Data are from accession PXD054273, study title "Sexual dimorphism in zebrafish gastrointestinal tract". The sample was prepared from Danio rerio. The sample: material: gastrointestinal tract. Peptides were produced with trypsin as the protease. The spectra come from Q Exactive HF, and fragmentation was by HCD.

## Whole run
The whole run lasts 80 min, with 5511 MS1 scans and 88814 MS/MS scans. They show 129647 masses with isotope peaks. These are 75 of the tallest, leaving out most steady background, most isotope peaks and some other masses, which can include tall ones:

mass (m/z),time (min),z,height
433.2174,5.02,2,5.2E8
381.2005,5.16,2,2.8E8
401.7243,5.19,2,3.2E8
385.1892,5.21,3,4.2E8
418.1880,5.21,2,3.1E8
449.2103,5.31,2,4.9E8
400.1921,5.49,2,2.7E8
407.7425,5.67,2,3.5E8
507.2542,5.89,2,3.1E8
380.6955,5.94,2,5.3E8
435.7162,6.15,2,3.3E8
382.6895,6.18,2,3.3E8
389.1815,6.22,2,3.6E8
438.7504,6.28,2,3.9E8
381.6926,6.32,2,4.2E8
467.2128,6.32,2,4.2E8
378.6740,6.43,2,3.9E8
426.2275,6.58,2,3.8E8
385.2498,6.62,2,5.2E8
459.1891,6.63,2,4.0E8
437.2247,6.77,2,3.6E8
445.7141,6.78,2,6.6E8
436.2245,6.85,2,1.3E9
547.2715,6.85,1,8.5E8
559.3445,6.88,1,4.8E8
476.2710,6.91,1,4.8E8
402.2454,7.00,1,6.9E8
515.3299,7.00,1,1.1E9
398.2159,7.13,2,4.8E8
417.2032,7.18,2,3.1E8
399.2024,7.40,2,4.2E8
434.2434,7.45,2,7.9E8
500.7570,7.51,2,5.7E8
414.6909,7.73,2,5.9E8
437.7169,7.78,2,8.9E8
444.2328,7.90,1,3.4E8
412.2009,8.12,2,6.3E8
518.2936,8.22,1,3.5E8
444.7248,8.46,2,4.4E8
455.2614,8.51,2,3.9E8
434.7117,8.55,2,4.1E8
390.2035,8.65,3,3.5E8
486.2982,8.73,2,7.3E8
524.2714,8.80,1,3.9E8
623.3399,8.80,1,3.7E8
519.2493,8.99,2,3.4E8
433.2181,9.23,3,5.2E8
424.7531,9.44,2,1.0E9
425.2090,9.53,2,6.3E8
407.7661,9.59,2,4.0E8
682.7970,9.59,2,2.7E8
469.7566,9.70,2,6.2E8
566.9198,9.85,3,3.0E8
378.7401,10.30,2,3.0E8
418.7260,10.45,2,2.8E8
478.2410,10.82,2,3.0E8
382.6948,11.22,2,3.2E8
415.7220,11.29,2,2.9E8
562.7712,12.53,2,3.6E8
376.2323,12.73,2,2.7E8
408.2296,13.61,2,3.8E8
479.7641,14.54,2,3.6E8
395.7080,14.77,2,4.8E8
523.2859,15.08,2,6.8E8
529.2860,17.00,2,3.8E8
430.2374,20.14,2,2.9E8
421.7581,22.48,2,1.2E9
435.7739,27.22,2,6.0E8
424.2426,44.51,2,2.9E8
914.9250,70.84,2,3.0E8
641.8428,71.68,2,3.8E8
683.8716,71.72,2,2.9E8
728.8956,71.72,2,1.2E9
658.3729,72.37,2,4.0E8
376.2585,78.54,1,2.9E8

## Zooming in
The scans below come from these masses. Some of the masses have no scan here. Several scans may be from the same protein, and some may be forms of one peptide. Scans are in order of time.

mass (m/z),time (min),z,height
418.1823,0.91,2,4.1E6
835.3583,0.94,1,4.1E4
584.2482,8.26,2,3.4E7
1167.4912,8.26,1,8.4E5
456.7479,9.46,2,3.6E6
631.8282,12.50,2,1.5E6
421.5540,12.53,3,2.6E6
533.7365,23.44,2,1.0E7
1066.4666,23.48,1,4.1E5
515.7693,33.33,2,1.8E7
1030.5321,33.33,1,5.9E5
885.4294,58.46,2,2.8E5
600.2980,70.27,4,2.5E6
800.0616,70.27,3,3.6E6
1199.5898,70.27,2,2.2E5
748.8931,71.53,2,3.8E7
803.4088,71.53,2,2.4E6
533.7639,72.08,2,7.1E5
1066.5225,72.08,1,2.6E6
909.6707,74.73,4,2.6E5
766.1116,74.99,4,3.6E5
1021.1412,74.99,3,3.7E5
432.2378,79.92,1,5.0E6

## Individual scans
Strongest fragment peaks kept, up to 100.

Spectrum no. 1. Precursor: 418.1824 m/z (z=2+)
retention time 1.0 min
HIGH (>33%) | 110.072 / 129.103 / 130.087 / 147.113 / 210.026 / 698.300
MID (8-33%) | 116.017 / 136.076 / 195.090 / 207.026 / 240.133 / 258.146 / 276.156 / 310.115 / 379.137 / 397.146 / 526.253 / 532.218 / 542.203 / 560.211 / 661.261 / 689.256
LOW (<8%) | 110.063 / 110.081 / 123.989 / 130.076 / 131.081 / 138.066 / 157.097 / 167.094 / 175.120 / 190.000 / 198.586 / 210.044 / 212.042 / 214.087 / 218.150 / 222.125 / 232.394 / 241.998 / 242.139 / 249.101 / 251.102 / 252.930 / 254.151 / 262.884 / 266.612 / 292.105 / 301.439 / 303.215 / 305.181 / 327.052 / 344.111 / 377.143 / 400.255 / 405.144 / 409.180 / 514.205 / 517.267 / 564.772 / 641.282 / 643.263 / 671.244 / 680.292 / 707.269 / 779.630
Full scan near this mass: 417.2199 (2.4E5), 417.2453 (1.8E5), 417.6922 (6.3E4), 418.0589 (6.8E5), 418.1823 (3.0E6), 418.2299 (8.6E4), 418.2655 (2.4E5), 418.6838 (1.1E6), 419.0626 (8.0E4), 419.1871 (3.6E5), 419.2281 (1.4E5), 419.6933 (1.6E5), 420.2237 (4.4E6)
First choice: HGDSYEK (near certain)
Peak annotations: 110.072 [imm H] | 129.103 [y1-H2O] | 130.087 [y1-NH3] | 136.076 [imm Y] | 147.113 [y1] | 167.094 [a2] | 195.090 [b2] | 251.102 [internal SY] | 258.146 [y2-H2O] | 276.156 [y2] | 292.105 [b3-H2O] | 310.115 [b3] | 379.137 [b4-H2O] | 397.146 [b4] | 409.180 [precursor-H2O 2+] | 526.253 [y4] | 532.218 [a5] | 542.203 [b5-H2O] | 560.211 [b5] | 641.282 [y5] | 661.261 [a6] | 671.244 [b6-H2O] | 680.292 [y6-H2O] | 689.256 [b6] | 698.300 [y6]

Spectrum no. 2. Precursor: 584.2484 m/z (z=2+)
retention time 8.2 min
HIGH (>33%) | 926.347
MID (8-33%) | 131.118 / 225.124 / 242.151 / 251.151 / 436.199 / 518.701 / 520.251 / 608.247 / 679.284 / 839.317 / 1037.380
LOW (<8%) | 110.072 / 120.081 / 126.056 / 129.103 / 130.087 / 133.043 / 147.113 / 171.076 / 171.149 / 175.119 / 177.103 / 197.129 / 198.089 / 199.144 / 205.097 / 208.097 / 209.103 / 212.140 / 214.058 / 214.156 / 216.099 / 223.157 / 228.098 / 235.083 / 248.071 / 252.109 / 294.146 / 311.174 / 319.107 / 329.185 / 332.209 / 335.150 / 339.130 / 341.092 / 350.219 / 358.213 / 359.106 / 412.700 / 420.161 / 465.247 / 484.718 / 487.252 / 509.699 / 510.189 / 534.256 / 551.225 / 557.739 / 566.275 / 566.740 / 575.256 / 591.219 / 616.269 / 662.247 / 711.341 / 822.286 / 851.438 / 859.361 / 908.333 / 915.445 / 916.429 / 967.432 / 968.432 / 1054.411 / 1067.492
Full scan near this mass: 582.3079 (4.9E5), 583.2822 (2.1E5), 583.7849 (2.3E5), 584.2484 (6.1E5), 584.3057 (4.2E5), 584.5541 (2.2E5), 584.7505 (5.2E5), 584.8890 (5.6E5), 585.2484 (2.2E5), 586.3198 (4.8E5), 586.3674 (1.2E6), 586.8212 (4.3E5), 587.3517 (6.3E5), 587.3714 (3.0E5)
First choice: LQSC(cam)AGDTC(cam)R (near certain)
Peak annotations: 133.043 [imm C(cam)] | 175.119 [y1] | 198.089 [internal QS-H2O] | 214.156 [a2] | 216.099 [internal QS] | 225.124 [b2-NH3] | 242.151 [b2] | 248.071 [internal SC(cam)] | 311.174 [b3-H2O] | 319.107 [internal SC(cam)A] | 329.185 [b3] | 335.150 [y2] | 420.161 [y7 2+] | 436.199 [y3] | 518.701 [y9-H2O 2+] | 551.225 [y4] | 591.219 [y5-NH3] | 608.247 [y5] | 679.284 [y6] | 822.286 [y7-NH3] | 839.317 [y7] | 908.333 [y8-H2O] | 926.347 [y8] | 1037.380 [y9-NH3] | 1054.411 [y9]

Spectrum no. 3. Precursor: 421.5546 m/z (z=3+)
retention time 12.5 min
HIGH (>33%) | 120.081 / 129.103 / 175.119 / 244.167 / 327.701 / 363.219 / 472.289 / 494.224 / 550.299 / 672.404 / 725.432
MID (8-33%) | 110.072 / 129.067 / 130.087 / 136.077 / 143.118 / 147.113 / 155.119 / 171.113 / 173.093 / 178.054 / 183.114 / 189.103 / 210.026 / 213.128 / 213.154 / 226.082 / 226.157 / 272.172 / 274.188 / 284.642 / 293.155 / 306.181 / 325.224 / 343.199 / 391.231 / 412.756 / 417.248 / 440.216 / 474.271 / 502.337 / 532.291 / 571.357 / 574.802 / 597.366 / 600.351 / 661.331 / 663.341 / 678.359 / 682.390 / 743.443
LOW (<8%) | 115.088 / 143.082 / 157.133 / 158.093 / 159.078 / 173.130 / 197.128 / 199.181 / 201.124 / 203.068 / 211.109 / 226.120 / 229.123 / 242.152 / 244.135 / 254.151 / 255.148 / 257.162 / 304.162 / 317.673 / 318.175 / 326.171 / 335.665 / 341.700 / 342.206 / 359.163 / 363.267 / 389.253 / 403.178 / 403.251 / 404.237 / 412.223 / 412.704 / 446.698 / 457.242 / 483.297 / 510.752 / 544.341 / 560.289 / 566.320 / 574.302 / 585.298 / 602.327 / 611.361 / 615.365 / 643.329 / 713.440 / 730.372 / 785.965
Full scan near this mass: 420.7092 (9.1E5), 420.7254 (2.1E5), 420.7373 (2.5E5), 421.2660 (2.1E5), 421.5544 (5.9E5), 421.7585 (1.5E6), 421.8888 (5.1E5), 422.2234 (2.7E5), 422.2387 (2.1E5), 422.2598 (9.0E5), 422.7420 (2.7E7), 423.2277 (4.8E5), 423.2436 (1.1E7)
First choice: KDVNQQEFVR (near certain)
Peak annotations: 120.081 [imm F] | 158.093 [y1-NH3] | 175.119 [y1] | 226.120 [b2-H2O] | 229.123 [b4 2+] | 257.162 [y2-NH3] | 274.188 [y2] | 284.642 [b5-NH3 2+] | 293.155 [b5 2+] | 326.171 [b3-NH3] | 343.199 [b3] | 412.704 [b7-H2O 2+] | 440.216 [b4-NH3] | 457.242 [b4] | 532.291 [y4-H2O] | 550.299 [y4] | 585.298 [b5] | 661.331 [y5-NH3] | 678.359 [y5]

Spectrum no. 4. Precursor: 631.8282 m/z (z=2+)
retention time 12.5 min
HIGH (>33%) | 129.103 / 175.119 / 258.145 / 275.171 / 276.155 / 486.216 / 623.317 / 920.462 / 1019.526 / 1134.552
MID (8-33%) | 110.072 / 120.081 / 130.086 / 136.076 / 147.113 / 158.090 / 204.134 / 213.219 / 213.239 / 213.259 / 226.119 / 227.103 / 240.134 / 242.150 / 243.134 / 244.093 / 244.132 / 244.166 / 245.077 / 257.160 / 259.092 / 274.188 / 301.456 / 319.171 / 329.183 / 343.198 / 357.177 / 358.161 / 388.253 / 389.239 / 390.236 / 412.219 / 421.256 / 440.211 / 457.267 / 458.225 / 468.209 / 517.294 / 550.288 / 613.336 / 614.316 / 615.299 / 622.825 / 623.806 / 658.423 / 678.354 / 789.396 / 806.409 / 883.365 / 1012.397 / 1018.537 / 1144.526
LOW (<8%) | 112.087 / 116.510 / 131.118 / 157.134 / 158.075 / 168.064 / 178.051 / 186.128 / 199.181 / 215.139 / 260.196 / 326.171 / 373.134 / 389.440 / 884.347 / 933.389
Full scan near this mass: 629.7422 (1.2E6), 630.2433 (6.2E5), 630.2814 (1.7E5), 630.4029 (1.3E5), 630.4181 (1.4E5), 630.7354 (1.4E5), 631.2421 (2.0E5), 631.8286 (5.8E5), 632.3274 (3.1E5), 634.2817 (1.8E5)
The same neutral mass as scan 3, in a different charge state and at about the same time. Shared peaks include scan 3's b3, y1, y2, y4 and y5.
First choice: KDVNQQEFVR (near certain)
Peak annotations: 112.087 [imm R-NH3] | 120.081 [imm F] | 158.090 [y1-NH3] | 175.119 [y1] | 226.119 [b2-H2O] | 227.103 [b2-NH3] | 244.132 [b2] | 257.160 [y2-NH3] | 274.188 [y2] | 326.171 [b3-NH3] | 343.198 [b3] | 357.177 [b6 2+] | 421.256 [y3] | 440.211 [b4-NH3] | 550.288 [y4] | 622.825 [precursor-H2O 2+] | 623.317 [precursor-NH3 2+] | 678.354 [y5] | 789.396 [y6-NH3] | 806.409 [y6] | 920.462 [y7] | 1019.526 [y8] | 1134.552 [y9]

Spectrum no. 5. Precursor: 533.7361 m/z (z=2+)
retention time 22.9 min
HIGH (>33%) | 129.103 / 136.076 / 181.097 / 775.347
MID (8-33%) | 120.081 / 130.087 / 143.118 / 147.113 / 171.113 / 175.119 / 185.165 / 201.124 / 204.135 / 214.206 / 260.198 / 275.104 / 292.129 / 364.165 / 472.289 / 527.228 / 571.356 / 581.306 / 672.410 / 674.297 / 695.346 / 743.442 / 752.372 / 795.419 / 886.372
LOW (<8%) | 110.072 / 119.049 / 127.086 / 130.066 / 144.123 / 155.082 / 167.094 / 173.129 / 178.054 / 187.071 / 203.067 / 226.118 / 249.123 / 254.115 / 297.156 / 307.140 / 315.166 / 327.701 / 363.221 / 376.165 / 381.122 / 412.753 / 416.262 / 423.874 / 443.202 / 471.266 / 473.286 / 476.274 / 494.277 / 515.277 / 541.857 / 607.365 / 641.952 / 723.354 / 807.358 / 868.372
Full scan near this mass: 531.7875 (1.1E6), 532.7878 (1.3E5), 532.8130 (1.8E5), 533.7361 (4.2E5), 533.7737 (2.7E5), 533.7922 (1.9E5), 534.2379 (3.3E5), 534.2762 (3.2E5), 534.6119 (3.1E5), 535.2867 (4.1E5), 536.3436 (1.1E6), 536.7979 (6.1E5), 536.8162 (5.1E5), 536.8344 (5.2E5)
First choice: YQTFYC(cam)GK (near certain)
Peak annotations: 120.081 [imm F] | 129.103 [y1-H2O] | 130.087 [y1-NH3] | 136.076 [imm Y] | 147.113 [y1] | 204.135 [y2] | 275.104 [b2-NH3] | 292.129 [b2] | 364.165 [y3] | 381.122 [internal YC(cam)G] | 443.202 [y7-H2O 2+] | 527.228 [y4] | 674.297 [y5] | 775.347 [y6] | 886.372 [y7-NH3]

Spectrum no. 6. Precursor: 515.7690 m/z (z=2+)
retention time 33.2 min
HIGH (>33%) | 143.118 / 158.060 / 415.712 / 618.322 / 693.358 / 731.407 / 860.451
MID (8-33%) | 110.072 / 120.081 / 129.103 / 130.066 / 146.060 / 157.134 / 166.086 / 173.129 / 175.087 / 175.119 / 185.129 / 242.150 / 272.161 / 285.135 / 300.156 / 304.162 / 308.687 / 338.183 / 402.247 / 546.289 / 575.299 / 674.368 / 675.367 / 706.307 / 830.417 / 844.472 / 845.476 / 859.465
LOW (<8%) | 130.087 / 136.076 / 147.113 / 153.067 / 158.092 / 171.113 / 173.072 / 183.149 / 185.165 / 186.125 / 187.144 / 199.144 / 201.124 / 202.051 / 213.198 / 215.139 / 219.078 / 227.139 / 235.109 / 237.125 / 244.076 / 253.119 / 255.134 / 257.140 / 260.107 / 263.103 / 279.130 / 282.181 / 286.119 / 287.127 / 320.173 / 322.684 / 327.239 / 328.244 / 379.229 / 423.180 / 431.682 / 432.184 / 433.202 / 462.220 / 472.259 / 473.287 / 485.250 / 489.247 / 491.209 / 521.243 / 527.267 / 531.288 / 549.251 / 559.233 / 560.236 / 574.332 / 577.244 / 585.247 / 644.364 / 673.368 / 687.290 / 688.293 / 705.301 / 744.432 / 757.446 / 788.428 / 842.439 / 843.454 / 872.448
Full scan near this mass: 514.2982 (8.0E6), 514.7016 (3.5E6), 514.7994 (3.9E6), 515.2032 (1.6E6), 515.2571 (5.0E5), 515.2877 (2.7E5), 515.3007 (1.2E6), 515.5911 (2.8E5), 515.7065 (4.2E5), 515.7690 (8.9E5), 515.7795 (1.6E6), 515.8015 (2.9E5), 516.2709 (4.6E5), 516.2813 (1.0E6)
First choice: SLHFLEER (near certain)
Peak annotations: 110.072 [imm H] | 120.081 [imm F] | 158.092 [y1-NH3] | 173.129 [a2] | 175.119 [y1] | 201.124 [b2] | 304.162 [y2] | 320.173 [b3-H2O] | 338.183 [b3] | 415.712 [y6 2+] | 433.202 [y3] | 472.259 [y7 2+] | 485.250 [b4] | 546.289 [y4] | 693.358 [y5] | 830.417 [y6]

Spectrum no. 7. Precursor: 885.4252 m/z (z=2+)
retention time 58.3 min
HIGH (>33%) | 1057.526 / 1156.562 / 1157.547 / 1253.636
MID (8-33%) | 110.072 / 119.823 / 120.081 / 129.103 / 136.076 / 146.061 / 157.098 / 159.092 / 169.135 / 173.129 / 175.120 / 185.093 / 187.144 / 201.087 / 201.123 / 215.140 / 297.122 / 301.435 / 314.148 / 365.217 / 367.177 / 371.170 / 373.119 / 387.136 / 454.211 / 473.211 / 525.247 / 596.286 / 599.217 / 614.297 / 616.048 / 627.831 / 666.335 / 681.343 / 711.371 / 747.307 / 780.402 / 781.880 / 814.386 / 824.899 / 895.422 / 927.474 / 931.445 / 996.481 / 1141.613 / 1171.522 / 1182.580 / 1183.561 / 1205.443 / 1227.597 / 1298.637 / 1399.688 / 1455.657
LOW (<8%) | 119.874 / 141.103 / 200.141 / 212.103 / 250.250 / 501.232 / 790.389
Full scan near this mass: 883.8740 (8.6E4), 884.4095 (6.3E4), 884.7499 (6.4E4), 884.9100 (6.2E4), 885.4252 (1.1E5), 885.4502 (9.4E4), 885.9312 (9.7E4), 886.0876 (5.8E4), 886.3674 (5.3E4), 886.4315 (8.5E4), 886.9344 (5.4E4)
First choice: SPWTAAPQYSGSFSGVK (very likely)
Peak annotations: 120.081 [imm F] | 129.103 [y1-H2O] | 136.076 [imm Y] | 157.098 [a2] | 159.092 [imm W] | 185.093 [b2] | 371.170 [b3] | 454.211 [b4-H2O] | 525.247 [b5-H2O] | 596.286 [b6-H2O] | 614.297 [b6] | 681.343 [y7] | 931.445 [y9] | 1156.562 [y11] | 1227.597 [y12] | 1298.637 [y13] | 1399.688 [y14]

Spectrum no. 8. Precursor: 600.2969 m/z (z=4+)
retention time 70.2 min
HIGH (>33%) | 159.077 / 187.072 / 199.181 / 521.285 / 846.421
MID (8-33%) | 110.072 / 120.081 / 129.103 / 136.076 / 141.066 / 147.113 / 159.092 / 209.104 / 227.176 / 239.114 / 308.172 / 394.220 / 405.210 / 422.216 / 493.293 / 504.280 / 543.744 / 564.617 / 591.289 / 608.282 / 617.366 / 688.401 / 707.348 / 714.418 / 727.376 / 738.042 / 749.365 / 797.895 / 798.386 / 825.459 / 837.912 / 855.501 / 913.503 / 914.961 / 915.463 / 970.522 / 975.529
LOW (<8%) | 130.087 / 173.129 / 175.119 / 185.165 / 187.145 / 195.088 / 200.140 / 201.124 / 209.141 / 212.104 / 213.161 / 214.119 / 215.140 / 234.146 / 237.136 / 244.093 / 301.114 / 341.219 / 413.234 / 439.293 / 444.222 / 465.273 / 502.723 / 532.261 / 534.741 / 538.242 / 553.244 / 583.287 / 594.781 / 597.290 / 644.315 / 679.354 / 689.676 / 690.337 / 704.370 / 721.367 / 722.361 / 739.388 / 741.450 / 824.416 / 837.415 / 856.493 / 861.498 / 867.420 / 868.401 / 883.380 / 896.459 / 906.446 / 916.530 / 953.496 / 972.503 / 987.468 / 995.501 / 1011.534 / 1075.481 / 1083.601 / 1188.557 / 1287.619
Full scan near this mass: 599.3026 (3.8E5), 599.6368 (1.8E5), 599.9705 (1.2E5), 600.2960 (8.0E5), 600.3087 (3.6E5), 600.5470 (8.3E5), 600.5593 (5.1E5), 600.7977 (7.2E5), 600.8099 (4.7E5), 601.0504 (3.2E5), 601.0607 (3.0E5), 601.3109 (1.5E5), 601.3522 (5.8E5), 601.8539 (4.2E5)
First choice: DAGGVAHVPPGWDQWHALVGNSK (near certain)
Peak annotations: 110.072 [imm H] | 129.103 [y1-H2O] | 130.087 [y1-NH3] | 147.113 [y1] | 159.077 [a2] | 159.092 [imm W] | 185.165 [internal LV-CO] | 187.072 [b2] | 209.104 [internal AH] | 209.141 [internal HV-CO] | 213.161 [internal LV] | 214.119 [internal GGV] | 234.146 [y2] | 237.136 [internal HV] | 244.093 [b3] | 301.114 [b4] | 308.172 [internal VAH] | 341.219 [internal ALVG] | 405.210 [y4] | 413.234 [y8 2+] | 504.280 [y5] | 532.261 [y14 3+] | 553.244 [internal PPGWD] | 564.617 [y15 3+] | 608.282 [b7] | 617.366 [y6] | 679.354 [a8] | 688.401 [y7] | 707.348 [b8] | 738.042 [y21 3+] | 749.365 [y13 2+] | 797.895 [y14 2+] | 825.459 [y8] | 837.415 [y15-H2O 2+] | 837.912 [y15-NH3 2+] | 846.421 [y15 2+] | 1011.534 [y9]

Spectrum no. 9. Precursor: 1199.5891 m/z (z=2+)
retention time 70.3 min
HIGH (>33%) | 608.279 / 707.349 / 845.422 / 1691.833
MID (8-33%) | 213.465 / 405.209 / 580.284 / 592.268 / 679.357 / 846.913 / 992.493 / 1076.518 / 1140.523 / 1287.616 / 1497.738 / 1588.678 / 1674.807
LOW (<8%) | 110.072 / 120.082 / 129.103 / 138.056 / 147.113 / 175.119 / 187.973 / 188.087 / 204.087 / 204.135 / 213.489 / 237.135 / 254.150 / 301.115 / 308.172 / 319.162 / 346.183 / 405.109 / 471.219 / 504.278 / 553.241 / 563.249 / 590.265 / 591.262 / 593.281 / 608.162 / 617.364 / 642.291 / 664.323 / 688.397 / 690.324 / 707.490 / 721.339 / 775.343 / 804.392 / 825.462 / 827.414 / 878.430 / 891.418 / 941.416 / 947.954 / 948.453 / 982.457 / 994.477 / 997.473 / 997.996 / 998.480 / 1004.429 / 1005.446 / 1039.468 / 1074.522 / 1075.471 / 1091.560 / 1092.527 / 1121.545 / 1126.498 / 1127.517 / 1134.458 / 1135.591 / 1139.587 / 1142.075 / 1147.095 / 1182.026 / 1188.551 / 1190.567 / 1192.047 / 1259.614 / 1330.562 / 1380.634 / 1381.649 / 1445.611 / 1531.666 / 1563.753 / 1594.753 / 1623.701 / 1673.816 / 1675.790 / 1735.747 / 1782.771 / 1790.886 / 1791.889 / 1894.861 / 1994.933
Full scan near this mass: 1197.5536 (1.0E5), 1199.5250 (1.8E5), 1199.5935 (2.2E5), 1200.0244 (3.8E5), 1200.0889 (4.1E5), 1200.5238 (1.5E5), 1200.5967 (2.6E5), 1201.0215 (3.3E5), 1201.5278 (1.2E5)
Same neutral mass as scan 8, in a different charge state and at about the same time. Shared peaks include scan 8's b7, b8, y1, y4, y5, y6, y7 and y8.
First choice: DAGGVAHVPPGWDQWHALVGNSK (near certain)
Peak annotations: 110.072 [imm H] | 129.103 [y1-H2O] | 147.113 [y1] | 237.135 [internal HV] | 301.115 [b4] | 308.172 [internal VAH] | 405.209 [y4] | 471.219 [b6] | 504.278 [y5] | 553.241 [internal PPGWD] | 580.284 [a7] | 590.265 [b7-H2O] | 608.279 [b7] | 617.364 [y6] | 679.357 [a8] | 688.397 [y7] | 707.349 [b8] | 804.392 [b9] | 825.462 [y8] | 891.418 [b17 2+] | 947.954 [b18 2+] | 948.453 [b18 2+ isotope] | 997.473 [b19 2+] | 1074.522 [b21-NH3 2+] | 1139.587 [y10] | 1142.075 [y22 2+] | 1190.567 [precursor-H2O 2+] | 1497.738 [y13] | 1594.753 [y14] | 1673.816 [y15-H2O] | 1674.807 [y15-NH3] | 1691.833 [y15] | 1790.886 [y16] | 1791.889 [y16 isotope]
Probable second peptide in the scan: GGGFGGGSSFGGGSGFSGGGFGGGGFGGGR (2+), giving 175.119 [y1] | 346.183 [y4] | 721.339 [y9] | 1039.468 [y13] | 1126.498 [y14] | 1531.666 [y19]

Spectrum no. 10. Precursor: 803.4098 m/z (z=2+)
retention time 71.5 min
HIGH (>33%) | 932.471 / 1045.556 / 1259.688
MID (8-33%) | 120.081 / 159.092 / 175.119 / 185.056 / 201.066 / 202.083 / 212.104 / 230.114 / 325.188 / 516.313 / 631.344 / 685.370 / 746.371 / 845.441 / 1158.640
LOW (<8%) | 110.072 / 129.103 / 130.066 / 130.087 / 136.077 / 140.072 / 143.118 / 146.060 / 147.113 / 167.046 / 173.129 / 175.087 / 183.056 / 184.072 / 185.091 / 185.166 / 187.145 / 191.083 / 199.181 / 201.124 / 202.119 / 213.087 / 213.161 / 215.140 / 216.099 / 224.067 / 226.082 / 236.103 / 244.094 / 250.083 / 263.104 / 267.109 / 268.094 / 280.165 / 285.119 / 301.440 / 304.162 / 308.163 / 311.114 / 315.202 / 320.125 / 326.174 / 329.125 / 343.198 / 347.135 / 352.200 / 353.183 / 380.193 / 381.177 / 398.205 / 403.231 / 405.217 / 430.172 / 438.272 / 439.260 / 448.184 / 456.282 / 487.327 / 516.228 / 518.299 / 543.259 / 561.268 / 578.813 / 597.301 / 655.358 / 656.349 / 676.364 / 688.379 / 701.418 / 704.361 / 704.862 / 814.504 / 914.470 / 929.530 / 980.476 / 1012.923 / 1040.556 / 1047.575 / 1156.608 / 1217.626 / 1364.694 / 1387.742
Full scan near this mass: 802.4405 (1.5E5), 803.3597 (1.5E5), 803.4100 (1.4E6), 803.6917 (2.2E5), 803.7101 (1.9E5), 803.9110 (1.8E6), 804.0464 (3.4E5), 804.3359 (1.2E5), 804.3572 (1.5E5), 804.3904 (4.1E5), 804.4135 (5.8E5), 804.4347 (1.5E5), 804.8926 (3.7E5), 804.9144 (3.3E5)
First choice: W(diox)QTLLSVDDLVER (very likely)
Peak annotations: 159.092 [imm W] | 173.129 [internal LS-CO] | 175.119 [y1] | 185.166 [internal LV-CO] | 187.145 [internal TL-CO] | 191.083 [a1] | 201.124 [internal LS] | 202.119 [internal QT-CO] | 212.104 [internal QT-H2O] | 213.161 [internal LV] | 215.140 [internal TL] | 230.114 [internal QT] | 304.162 [y2] | 325.188 [internal QTL-H2O] | 329.125 [b2-H2O] | 343.198 [internal QTL] | 347.135 [b2] | 403.231 [y3] | 430.172 [b3-H2O] | 448.184 [b3] | 456.282 [internal QTLL] | 516.313 [y4] | 543.259 [b4-H2O] | 561.268 [b4] | 631.344 [y5] | 685.370 [y12-H2O 2+] | 746.371 [y6] | 845.441 [y7] | 932.471 [y8] | 1045.556 [y9] | 1158.640 [y10] | 1259.688 [y11] | 1387.742 [y12]

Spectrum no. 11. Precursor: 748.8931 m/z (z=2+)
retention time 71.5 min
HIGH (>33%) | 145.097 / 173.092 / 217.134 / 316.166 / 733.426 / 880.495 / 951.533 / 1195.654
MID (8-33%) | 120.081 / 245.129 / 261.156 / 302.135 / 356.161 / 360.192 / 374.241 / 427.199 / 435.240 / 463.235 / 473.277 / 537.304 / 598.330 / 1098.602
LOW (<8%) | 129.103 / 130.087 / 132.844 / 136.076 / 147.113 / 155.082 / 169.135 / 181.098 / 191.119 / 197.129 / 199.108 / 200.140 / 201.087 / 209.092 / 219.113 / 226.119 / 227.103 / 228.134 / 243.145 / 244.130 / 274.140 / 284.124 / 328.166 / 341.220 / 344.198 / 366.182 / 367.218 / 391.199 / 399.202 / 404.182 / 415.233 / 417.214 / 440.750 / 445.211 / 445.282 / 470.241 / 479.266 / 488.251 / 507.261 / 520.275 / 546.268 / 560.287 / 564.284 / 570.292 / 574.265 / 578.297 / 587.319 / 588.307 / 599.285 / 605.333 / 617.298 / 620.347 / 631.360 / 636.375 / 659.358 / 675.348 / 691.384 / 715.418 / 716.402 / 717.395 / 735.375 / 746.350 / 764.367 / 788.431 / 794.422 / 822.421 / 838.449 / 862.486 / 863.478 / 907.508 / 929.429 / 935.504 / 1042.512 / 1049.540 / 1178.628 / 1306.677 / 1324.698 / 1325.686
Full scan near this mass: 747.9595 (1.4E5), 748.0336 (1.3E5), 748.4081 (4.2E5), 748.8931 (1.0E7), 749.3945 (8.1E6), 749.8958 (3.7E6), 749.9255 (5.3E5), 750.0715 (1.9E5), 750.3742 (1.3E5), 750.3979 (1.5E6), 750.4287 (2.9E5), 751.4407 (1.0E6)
First choice: TAEPFAFPVYLNK (near certain)
Peak annotations: 120.081 [imm F] | 129.103 [y1-H2O] | 130.087 [y1-NH3] | 136.076 [imm Y] | 145.097 [a2] | 147.113 [y1] | 155.082 [b2-H2O] | 169.135 [internal PV-CO] | 173.092 [b2] | 191.119 [internal FA-CO] | 197.129 [internal PV] | 199.108 [internal EP-CO] | 200.140 [internal LN-CO] | 201.087 [internal AE] | 209.092 [internal EP-H2O] | 217.134 [internal PF-CO] | 219.113 [internal FA] | 227.103 [internal EP] | 228.134 [internal LN] | 243.145 [y2-H2O] | 244.130 [y2-NH3] | 245.129 [internal PF] | 261.156 [y2] | 274.140 [a3] | 284.124 [b3-H2O] | 302.135 [b3] | 316.166 [internal PFA] | 344.198 [internal FPV] | 360.192 [internal PVY] | 366.182 [internal FAF] | 367.218 [y6 2+] | 374.241 [y3] | 391.199 [internal YLN] | 415.233 [internal AFPV] | 440.750 [y7 2+] | 445.211 [internal AEPF] | 463.235 [internal PFAF] | 473.277 [internal PVYL] | 507.261 [internal FPVY] | 520.275 [y4-NH3] | 537.304 [y4] | 560.287 [internal PFAFP] | 587.319 [internal PVYLN] | 598.330 [y10 2+] | 599.285 [b6-H2O] | 617.298 [b6] | 636.375 [y5] | 659.358 [internal PFAFPV] | 716.402 [y6-NH3] | 733.426 [y6] | 746.350 [b7-H2O] | 764.367 [b7] | 880.495 [y7] | 951.533 [y8] | 1098.602 [y9] | 1178.628 [y10-NH3] | 1195.654 [y10] | 1306.677 [y11-H2O] | 1324.698 [y11]

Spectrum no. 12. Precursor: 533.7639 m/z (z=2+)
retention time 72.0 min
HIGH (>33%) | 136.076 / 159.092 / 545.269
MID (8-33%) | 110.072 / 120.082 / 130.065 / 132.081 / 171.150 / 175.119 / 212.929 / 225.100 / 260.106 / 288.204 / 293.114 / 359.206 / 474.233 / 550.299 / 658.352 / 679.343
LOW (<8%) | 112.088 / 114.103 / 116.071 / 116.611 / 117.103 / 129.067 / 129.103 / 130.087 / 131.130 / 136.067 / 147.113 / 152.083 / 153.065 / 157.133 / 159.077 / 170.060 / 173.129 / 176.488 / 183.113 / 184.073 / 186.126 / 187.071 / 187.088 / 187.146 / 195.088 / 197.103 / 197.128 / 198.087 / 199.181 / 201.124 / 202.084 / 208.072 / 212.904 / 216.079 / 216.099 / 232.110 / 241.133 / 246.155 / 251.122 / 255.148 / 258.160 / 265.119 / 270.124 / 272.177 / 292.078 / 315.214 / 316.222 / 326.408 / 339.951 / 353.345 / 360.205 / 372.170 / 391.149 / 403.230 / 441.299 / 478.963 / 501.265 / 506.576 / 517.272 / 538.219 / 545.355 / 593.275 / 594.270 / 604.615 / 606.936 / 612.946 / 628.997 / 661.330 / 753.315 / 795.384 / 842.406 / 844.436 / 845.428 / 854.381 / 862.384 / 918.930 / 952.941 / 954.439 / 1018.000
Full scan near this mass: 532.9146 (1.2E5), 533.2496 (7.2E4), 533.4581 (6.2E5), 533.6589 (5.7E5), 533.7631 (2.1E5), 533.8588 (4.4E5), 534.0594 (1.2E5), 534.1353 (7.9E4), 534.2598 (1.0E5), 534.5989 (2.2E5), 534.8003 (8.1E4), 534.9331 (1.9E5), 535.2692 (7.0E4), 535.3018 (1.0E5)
First choice: (pyro)-QLYEFDIR (near certain)
Peak annotations: 112.088 [imm R-NH3] | 120.082 [imm F] | 136.076 [imm Y] | 175.119 [y1] | 197.128 [a2] | 288.204 [y2] | 403.230 [y3] | 550.299 [y4] | 661.330 [y5-H2O] | 679.343 [y5] | 842.406 [y6]

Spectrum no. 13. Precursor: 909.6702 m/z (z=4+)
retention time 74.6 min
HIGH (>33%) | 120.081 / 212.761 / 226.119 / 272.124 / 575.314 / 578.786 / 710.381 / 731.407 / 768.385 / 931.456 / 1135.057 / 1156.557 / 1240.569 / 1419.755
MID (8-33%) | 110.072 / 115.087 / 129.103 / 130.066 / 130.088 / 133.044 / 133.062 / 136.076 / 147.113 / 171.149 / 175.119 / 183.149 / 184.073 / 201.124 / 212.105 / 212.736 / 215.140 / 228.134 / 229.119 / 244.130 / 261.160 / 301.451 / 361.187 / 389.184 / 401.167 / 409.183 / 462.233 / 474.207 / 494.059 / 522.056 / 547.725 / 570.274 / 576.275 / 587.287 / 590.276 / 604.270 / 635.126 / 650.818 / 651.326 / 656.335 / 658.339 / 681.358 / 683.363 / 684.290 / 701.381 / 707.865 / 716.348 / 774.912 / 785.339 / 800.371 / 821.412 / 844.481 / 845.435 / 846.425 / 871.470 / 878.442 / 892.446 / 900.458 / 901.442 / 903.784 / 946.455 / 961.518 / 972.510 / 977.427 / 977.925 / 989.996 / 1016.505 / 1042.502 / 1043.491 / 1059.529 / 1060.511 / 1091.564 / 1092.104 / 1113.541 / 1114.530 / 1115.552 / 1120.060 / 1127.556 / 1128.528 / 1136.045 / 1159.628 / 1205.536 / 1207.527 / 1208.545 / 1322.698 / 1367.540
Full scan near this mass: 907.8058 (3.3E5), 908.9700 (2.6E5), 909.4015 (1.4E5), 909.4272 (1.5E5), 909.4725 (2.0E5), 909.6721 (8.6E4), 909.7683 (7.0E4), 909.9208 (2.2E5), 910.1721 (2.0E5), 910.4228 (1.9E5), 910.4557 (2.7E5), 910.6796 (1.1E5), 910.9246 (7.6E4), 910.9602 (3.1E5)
Relative to scan 7, this peptide measures about 1865.82 Da heavier. The peaks in common include that scan's y7, y9 and y11.
First choice: SPSHPFFM(ox)M(ox)LC(cam)PPAPHSPWTAAPQYSGSFSGVK (very likely)
Peak annotations: 110.072 [imm H] | 120.081 [imm F] | 129.103 [y1-H2O] | 130.088 [y1-NH3] | 133.044 [imm C(cam)] | 136.076 [imm Y] | 147.113 [y1] | 244.130 [a3] | 272.124 [b3] | 389.184 [internal PQY] | 409.183 [b4] | 474.207 [b8 2+] | 547.725 [b9 2+] | 570.274 [y11-NH3 2+] | 578.786 [y11 2+] | 604.270 [b10 2+] | 681.358 [y7] | 684.290 [b11 2+] | 768.385 [y8] | 800.371 [b7] | 931.456 [y9] | 977.427 [b17 2+] | 977.925 [b17 2+ isotope] | 1135.057 [y22 2+] | 1156.557 [y11] | 1207.527 [b10] | 1240.569 [b22 2+]
Probable second peptide in the scan: DGVEPYSDLLGVLTGER (2+), giving 175.119 [y1] | 401.167 [b4] | 462.233 [y4] | 575.314 [y5] | 731.407 [y7] | 1159.628 [y11] | 1322.698 [y12] | 1419.755 [y13]

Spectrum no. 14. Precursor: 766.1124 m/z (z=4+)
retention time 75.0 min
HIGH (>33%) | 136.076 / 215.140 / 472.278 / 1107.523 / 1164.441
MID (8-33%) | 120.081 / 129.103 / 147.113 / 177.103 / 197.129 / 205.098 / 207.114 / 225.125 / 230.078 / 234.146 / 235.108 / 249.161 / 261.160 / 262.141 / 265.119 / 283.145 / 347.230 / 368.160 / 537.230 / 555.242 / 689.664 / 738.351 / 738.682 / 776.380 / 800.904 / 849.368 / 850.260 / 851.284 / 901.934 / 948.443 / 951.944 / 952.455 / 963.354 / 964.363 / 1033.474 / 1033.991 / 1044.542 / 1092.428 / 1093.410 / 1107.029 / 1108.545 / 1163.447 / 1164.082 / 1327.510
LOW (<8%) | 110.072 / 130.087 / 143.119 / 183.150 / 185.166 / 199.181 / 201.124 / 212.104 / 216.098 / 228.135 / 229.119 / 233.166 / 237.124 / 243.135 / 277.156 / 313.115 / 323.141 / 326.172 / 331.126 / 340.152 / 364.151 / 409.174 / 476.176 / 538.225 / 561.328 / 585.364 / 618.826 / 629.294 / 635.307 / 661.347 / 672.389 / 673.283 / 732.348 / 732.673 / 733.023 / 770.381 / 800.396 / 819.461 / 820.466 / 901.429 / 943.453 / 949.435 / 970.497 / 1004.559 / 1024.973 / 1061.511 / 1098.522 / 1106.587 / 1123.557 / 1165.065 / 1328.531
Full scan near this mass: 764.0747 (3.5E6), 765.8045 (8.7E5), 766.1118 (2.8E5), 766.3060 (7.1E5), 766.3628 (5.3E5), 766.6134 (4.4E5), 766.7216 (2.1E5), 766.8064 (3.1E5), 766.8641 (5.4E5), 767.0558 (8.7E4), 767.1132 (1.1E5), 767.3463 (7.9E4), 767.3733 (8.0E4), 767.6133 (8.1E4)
First choice: ELDNTYIFYTSDHGYHTGQFSLPIDK (near certain)
Peak annotations: 110.072 [imm H] | 120.081 [imm F] | 129.103 [y1-H2O] | 130.087 [y1-NH3] | 136.076 [imm Y] | 147.113 [y1] | 215.140 [a2] | 225.125 [b2-H2O] | 243.135 [b2] | 262.141 [y2] | 313.115 [internal DNT-H2O] | 326.172 [internal PID] | 331.126 [internal DNT] | 340.152 [b3-H2O] | 472.278 [y4] | 555.242 [b5-H2O] | 585.364 [y5] | 672.389 [y6] | 738.351 [y19 3+] | 738.682 [y19 3+ isotope] | 800.396 [y14 2+] | 800.904 [y14 2+ isotope] | 819.461 [y7] | 901.429 [y16 2+] | 943.453 [y17-NH3 2+] | 951.944 [y17 2+] | 1004.559 [y9] | 1024.973 [y18-NH3 2+] | 1033.474 [y18 2+] | 1098.522 [y19-NH3 2+] | 1107.029 [y19 2+]

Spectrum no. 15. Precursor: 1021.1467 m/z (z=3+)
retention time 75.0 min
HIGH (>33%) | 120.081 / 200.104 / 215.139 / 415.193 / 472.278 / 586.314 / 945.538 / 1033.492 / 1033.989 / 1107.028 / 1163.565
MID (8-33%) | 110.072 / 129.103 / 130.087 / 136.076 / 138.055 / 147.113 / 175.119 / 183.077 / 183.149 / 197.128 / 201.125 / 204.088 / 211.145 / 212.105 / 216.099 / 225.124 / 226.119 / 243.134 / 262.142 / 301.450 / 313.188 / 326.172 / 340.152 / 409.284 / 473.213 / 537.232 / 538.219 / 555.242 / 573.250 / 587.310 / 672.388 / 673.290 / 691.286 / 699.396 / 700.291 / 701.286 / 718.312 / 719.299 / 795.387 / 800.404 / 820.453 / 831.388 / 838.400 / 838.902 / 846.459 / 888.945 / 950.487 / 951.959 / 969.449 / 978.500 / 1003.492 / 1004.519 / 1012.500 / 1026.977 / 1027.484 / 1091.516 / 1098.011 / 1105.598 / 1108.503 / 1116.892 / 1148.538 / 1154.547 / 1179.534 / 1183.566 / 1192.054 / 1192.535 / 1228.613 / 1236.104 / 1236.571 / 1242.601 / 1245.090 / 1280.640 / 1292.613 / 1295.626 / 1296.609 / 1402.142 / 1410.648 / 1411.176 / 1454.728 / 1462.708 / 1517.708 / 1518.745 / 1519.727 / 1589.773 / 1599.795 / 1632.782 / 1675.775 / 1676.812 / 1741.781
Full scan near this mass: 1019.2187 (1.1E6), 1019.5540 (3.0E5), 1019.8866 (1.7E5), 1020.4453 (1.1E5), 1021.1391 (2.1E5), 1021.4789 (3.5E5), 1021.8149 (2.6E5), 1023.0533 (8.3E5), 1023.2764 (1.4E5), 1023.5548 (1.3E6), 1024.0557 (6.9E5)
Same neutral mass as scan 14, in a different charge state and at about the same time. The peaks in common include scan 14's y1, y2, y4, y6, y14 2+, y17 2+, y18 2+ and y19 2+.
First choice: ELDNTYIFYTSDHGYHTGQFSLPIDK (near certain)
Peak annotations: 110.072 [imm H] | 120.081 [imm F] | 129.103 [y1-H2O] | 130.087 [y1-NH3] | 136.076 [imm Y] | 147.113 [y1] | 215.139 [a2] | 225.124 [b2-H2O] | 243.134 [b2] | 262.142 [y2] | 326.172 [internal PID] | 340.152 [b3-H2O] | 472.278 [y4] | 555.242 [b5-H2O] | 573.250 [b5] | 672.388 [y6] | 718.312 [b6-H2O] | 719.299 [b6-NH3] | 800.404 [y14 2+] | 831.388 [b7-H2O] | 951.959 [y17 2+] | 1033.492 [y18 2+] | 1033.989 [y18 2+ isotope] | 1098.011 [y19-H2O 2+] | 1105.598 [y10] | 1107.028 [y19 2+] | 1154.547 [y20-H2O 2+] | 1163.565 [y20 2+] | 1236.104 [y21-H2O 2+] | 1236.571 [y21-NH3 2+] | 1245.090 [y21 2+] | 1295.626 [y22 2+] | 1462.708 [y13] | 1599.795 [y14]

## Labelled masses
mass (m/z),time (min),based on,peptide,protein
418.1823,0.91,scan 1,HGDSYEK,gnsb
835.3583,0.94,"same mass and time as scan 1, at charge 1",HGDSYEK,gnsb
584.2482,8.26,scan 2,LQSC(cam)AGDTC(cam)R,gnsb
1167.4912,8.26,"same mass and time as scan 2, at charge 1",LQSC(cam)AGDTC(cam)R,gnsb
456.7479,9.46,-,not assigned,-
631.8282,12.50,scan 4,KDVNQQEFVR,rps19
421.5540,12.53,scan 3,KDVNQQEFVR,rps19
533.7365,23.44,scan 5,YQTFYC(cam)GK,gnsb
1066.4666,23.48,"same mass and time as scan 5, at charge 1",YQTFYC(cam)GK,gnsb
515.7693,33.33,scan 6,SLHFLEER,gnsb
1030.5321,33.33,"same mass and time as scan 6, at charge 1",SLHFLEER,gnsb
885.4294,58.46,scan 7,SPWTAAPQYSGSFSGVK,gnsb
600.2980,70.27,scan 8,DAGGVAHVPPGWDQWHALVGNSK,gnsb
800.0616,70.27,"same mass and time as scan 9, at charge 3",DAGGVAHVPPGWDQWHALVGNSK,gnsb
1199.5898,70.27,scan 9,DAGGVAHVPPGWDQWHALVGNSK,gnsb
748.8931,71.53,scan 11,TAEPFAFPVYLNK,gnsb
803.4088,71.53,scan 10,W(diox)QTLLSVDDLVER,gnsb
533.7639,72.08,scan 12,(pyro)-QLYEFDIR,gnsb
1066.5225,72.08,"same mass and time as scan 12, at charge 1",(pyro)-QLYEFDIR,gnsb
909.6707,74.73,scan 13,SPSHPFFM(ox)M(ox)LC(cam)PPAPHSPWTAAPQYSGSFSGVK,gnsb
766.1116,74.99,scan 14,ELDNTYIFYTSDHGYHTGQFSLPIDK,gnsb
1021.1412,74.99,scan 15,ELDNTYIFYTSDHGYHTGQFSLPIDK,gnsb
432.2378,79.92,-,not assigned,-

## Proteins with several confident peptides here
- Scans 1, 2, 5, 6, 7, 8, 9, 10, 11, 12, 13, 14 and 15: 11 peptides of N-acetylglucosamine-6-sulfatase (gnsb, A0A0R4IMG2). These scans cover residues 112-124, 127-134, 143-165, 180-186, 197-237, 278-290, 300-325, 327-334 and 495-504 of its 507 residues.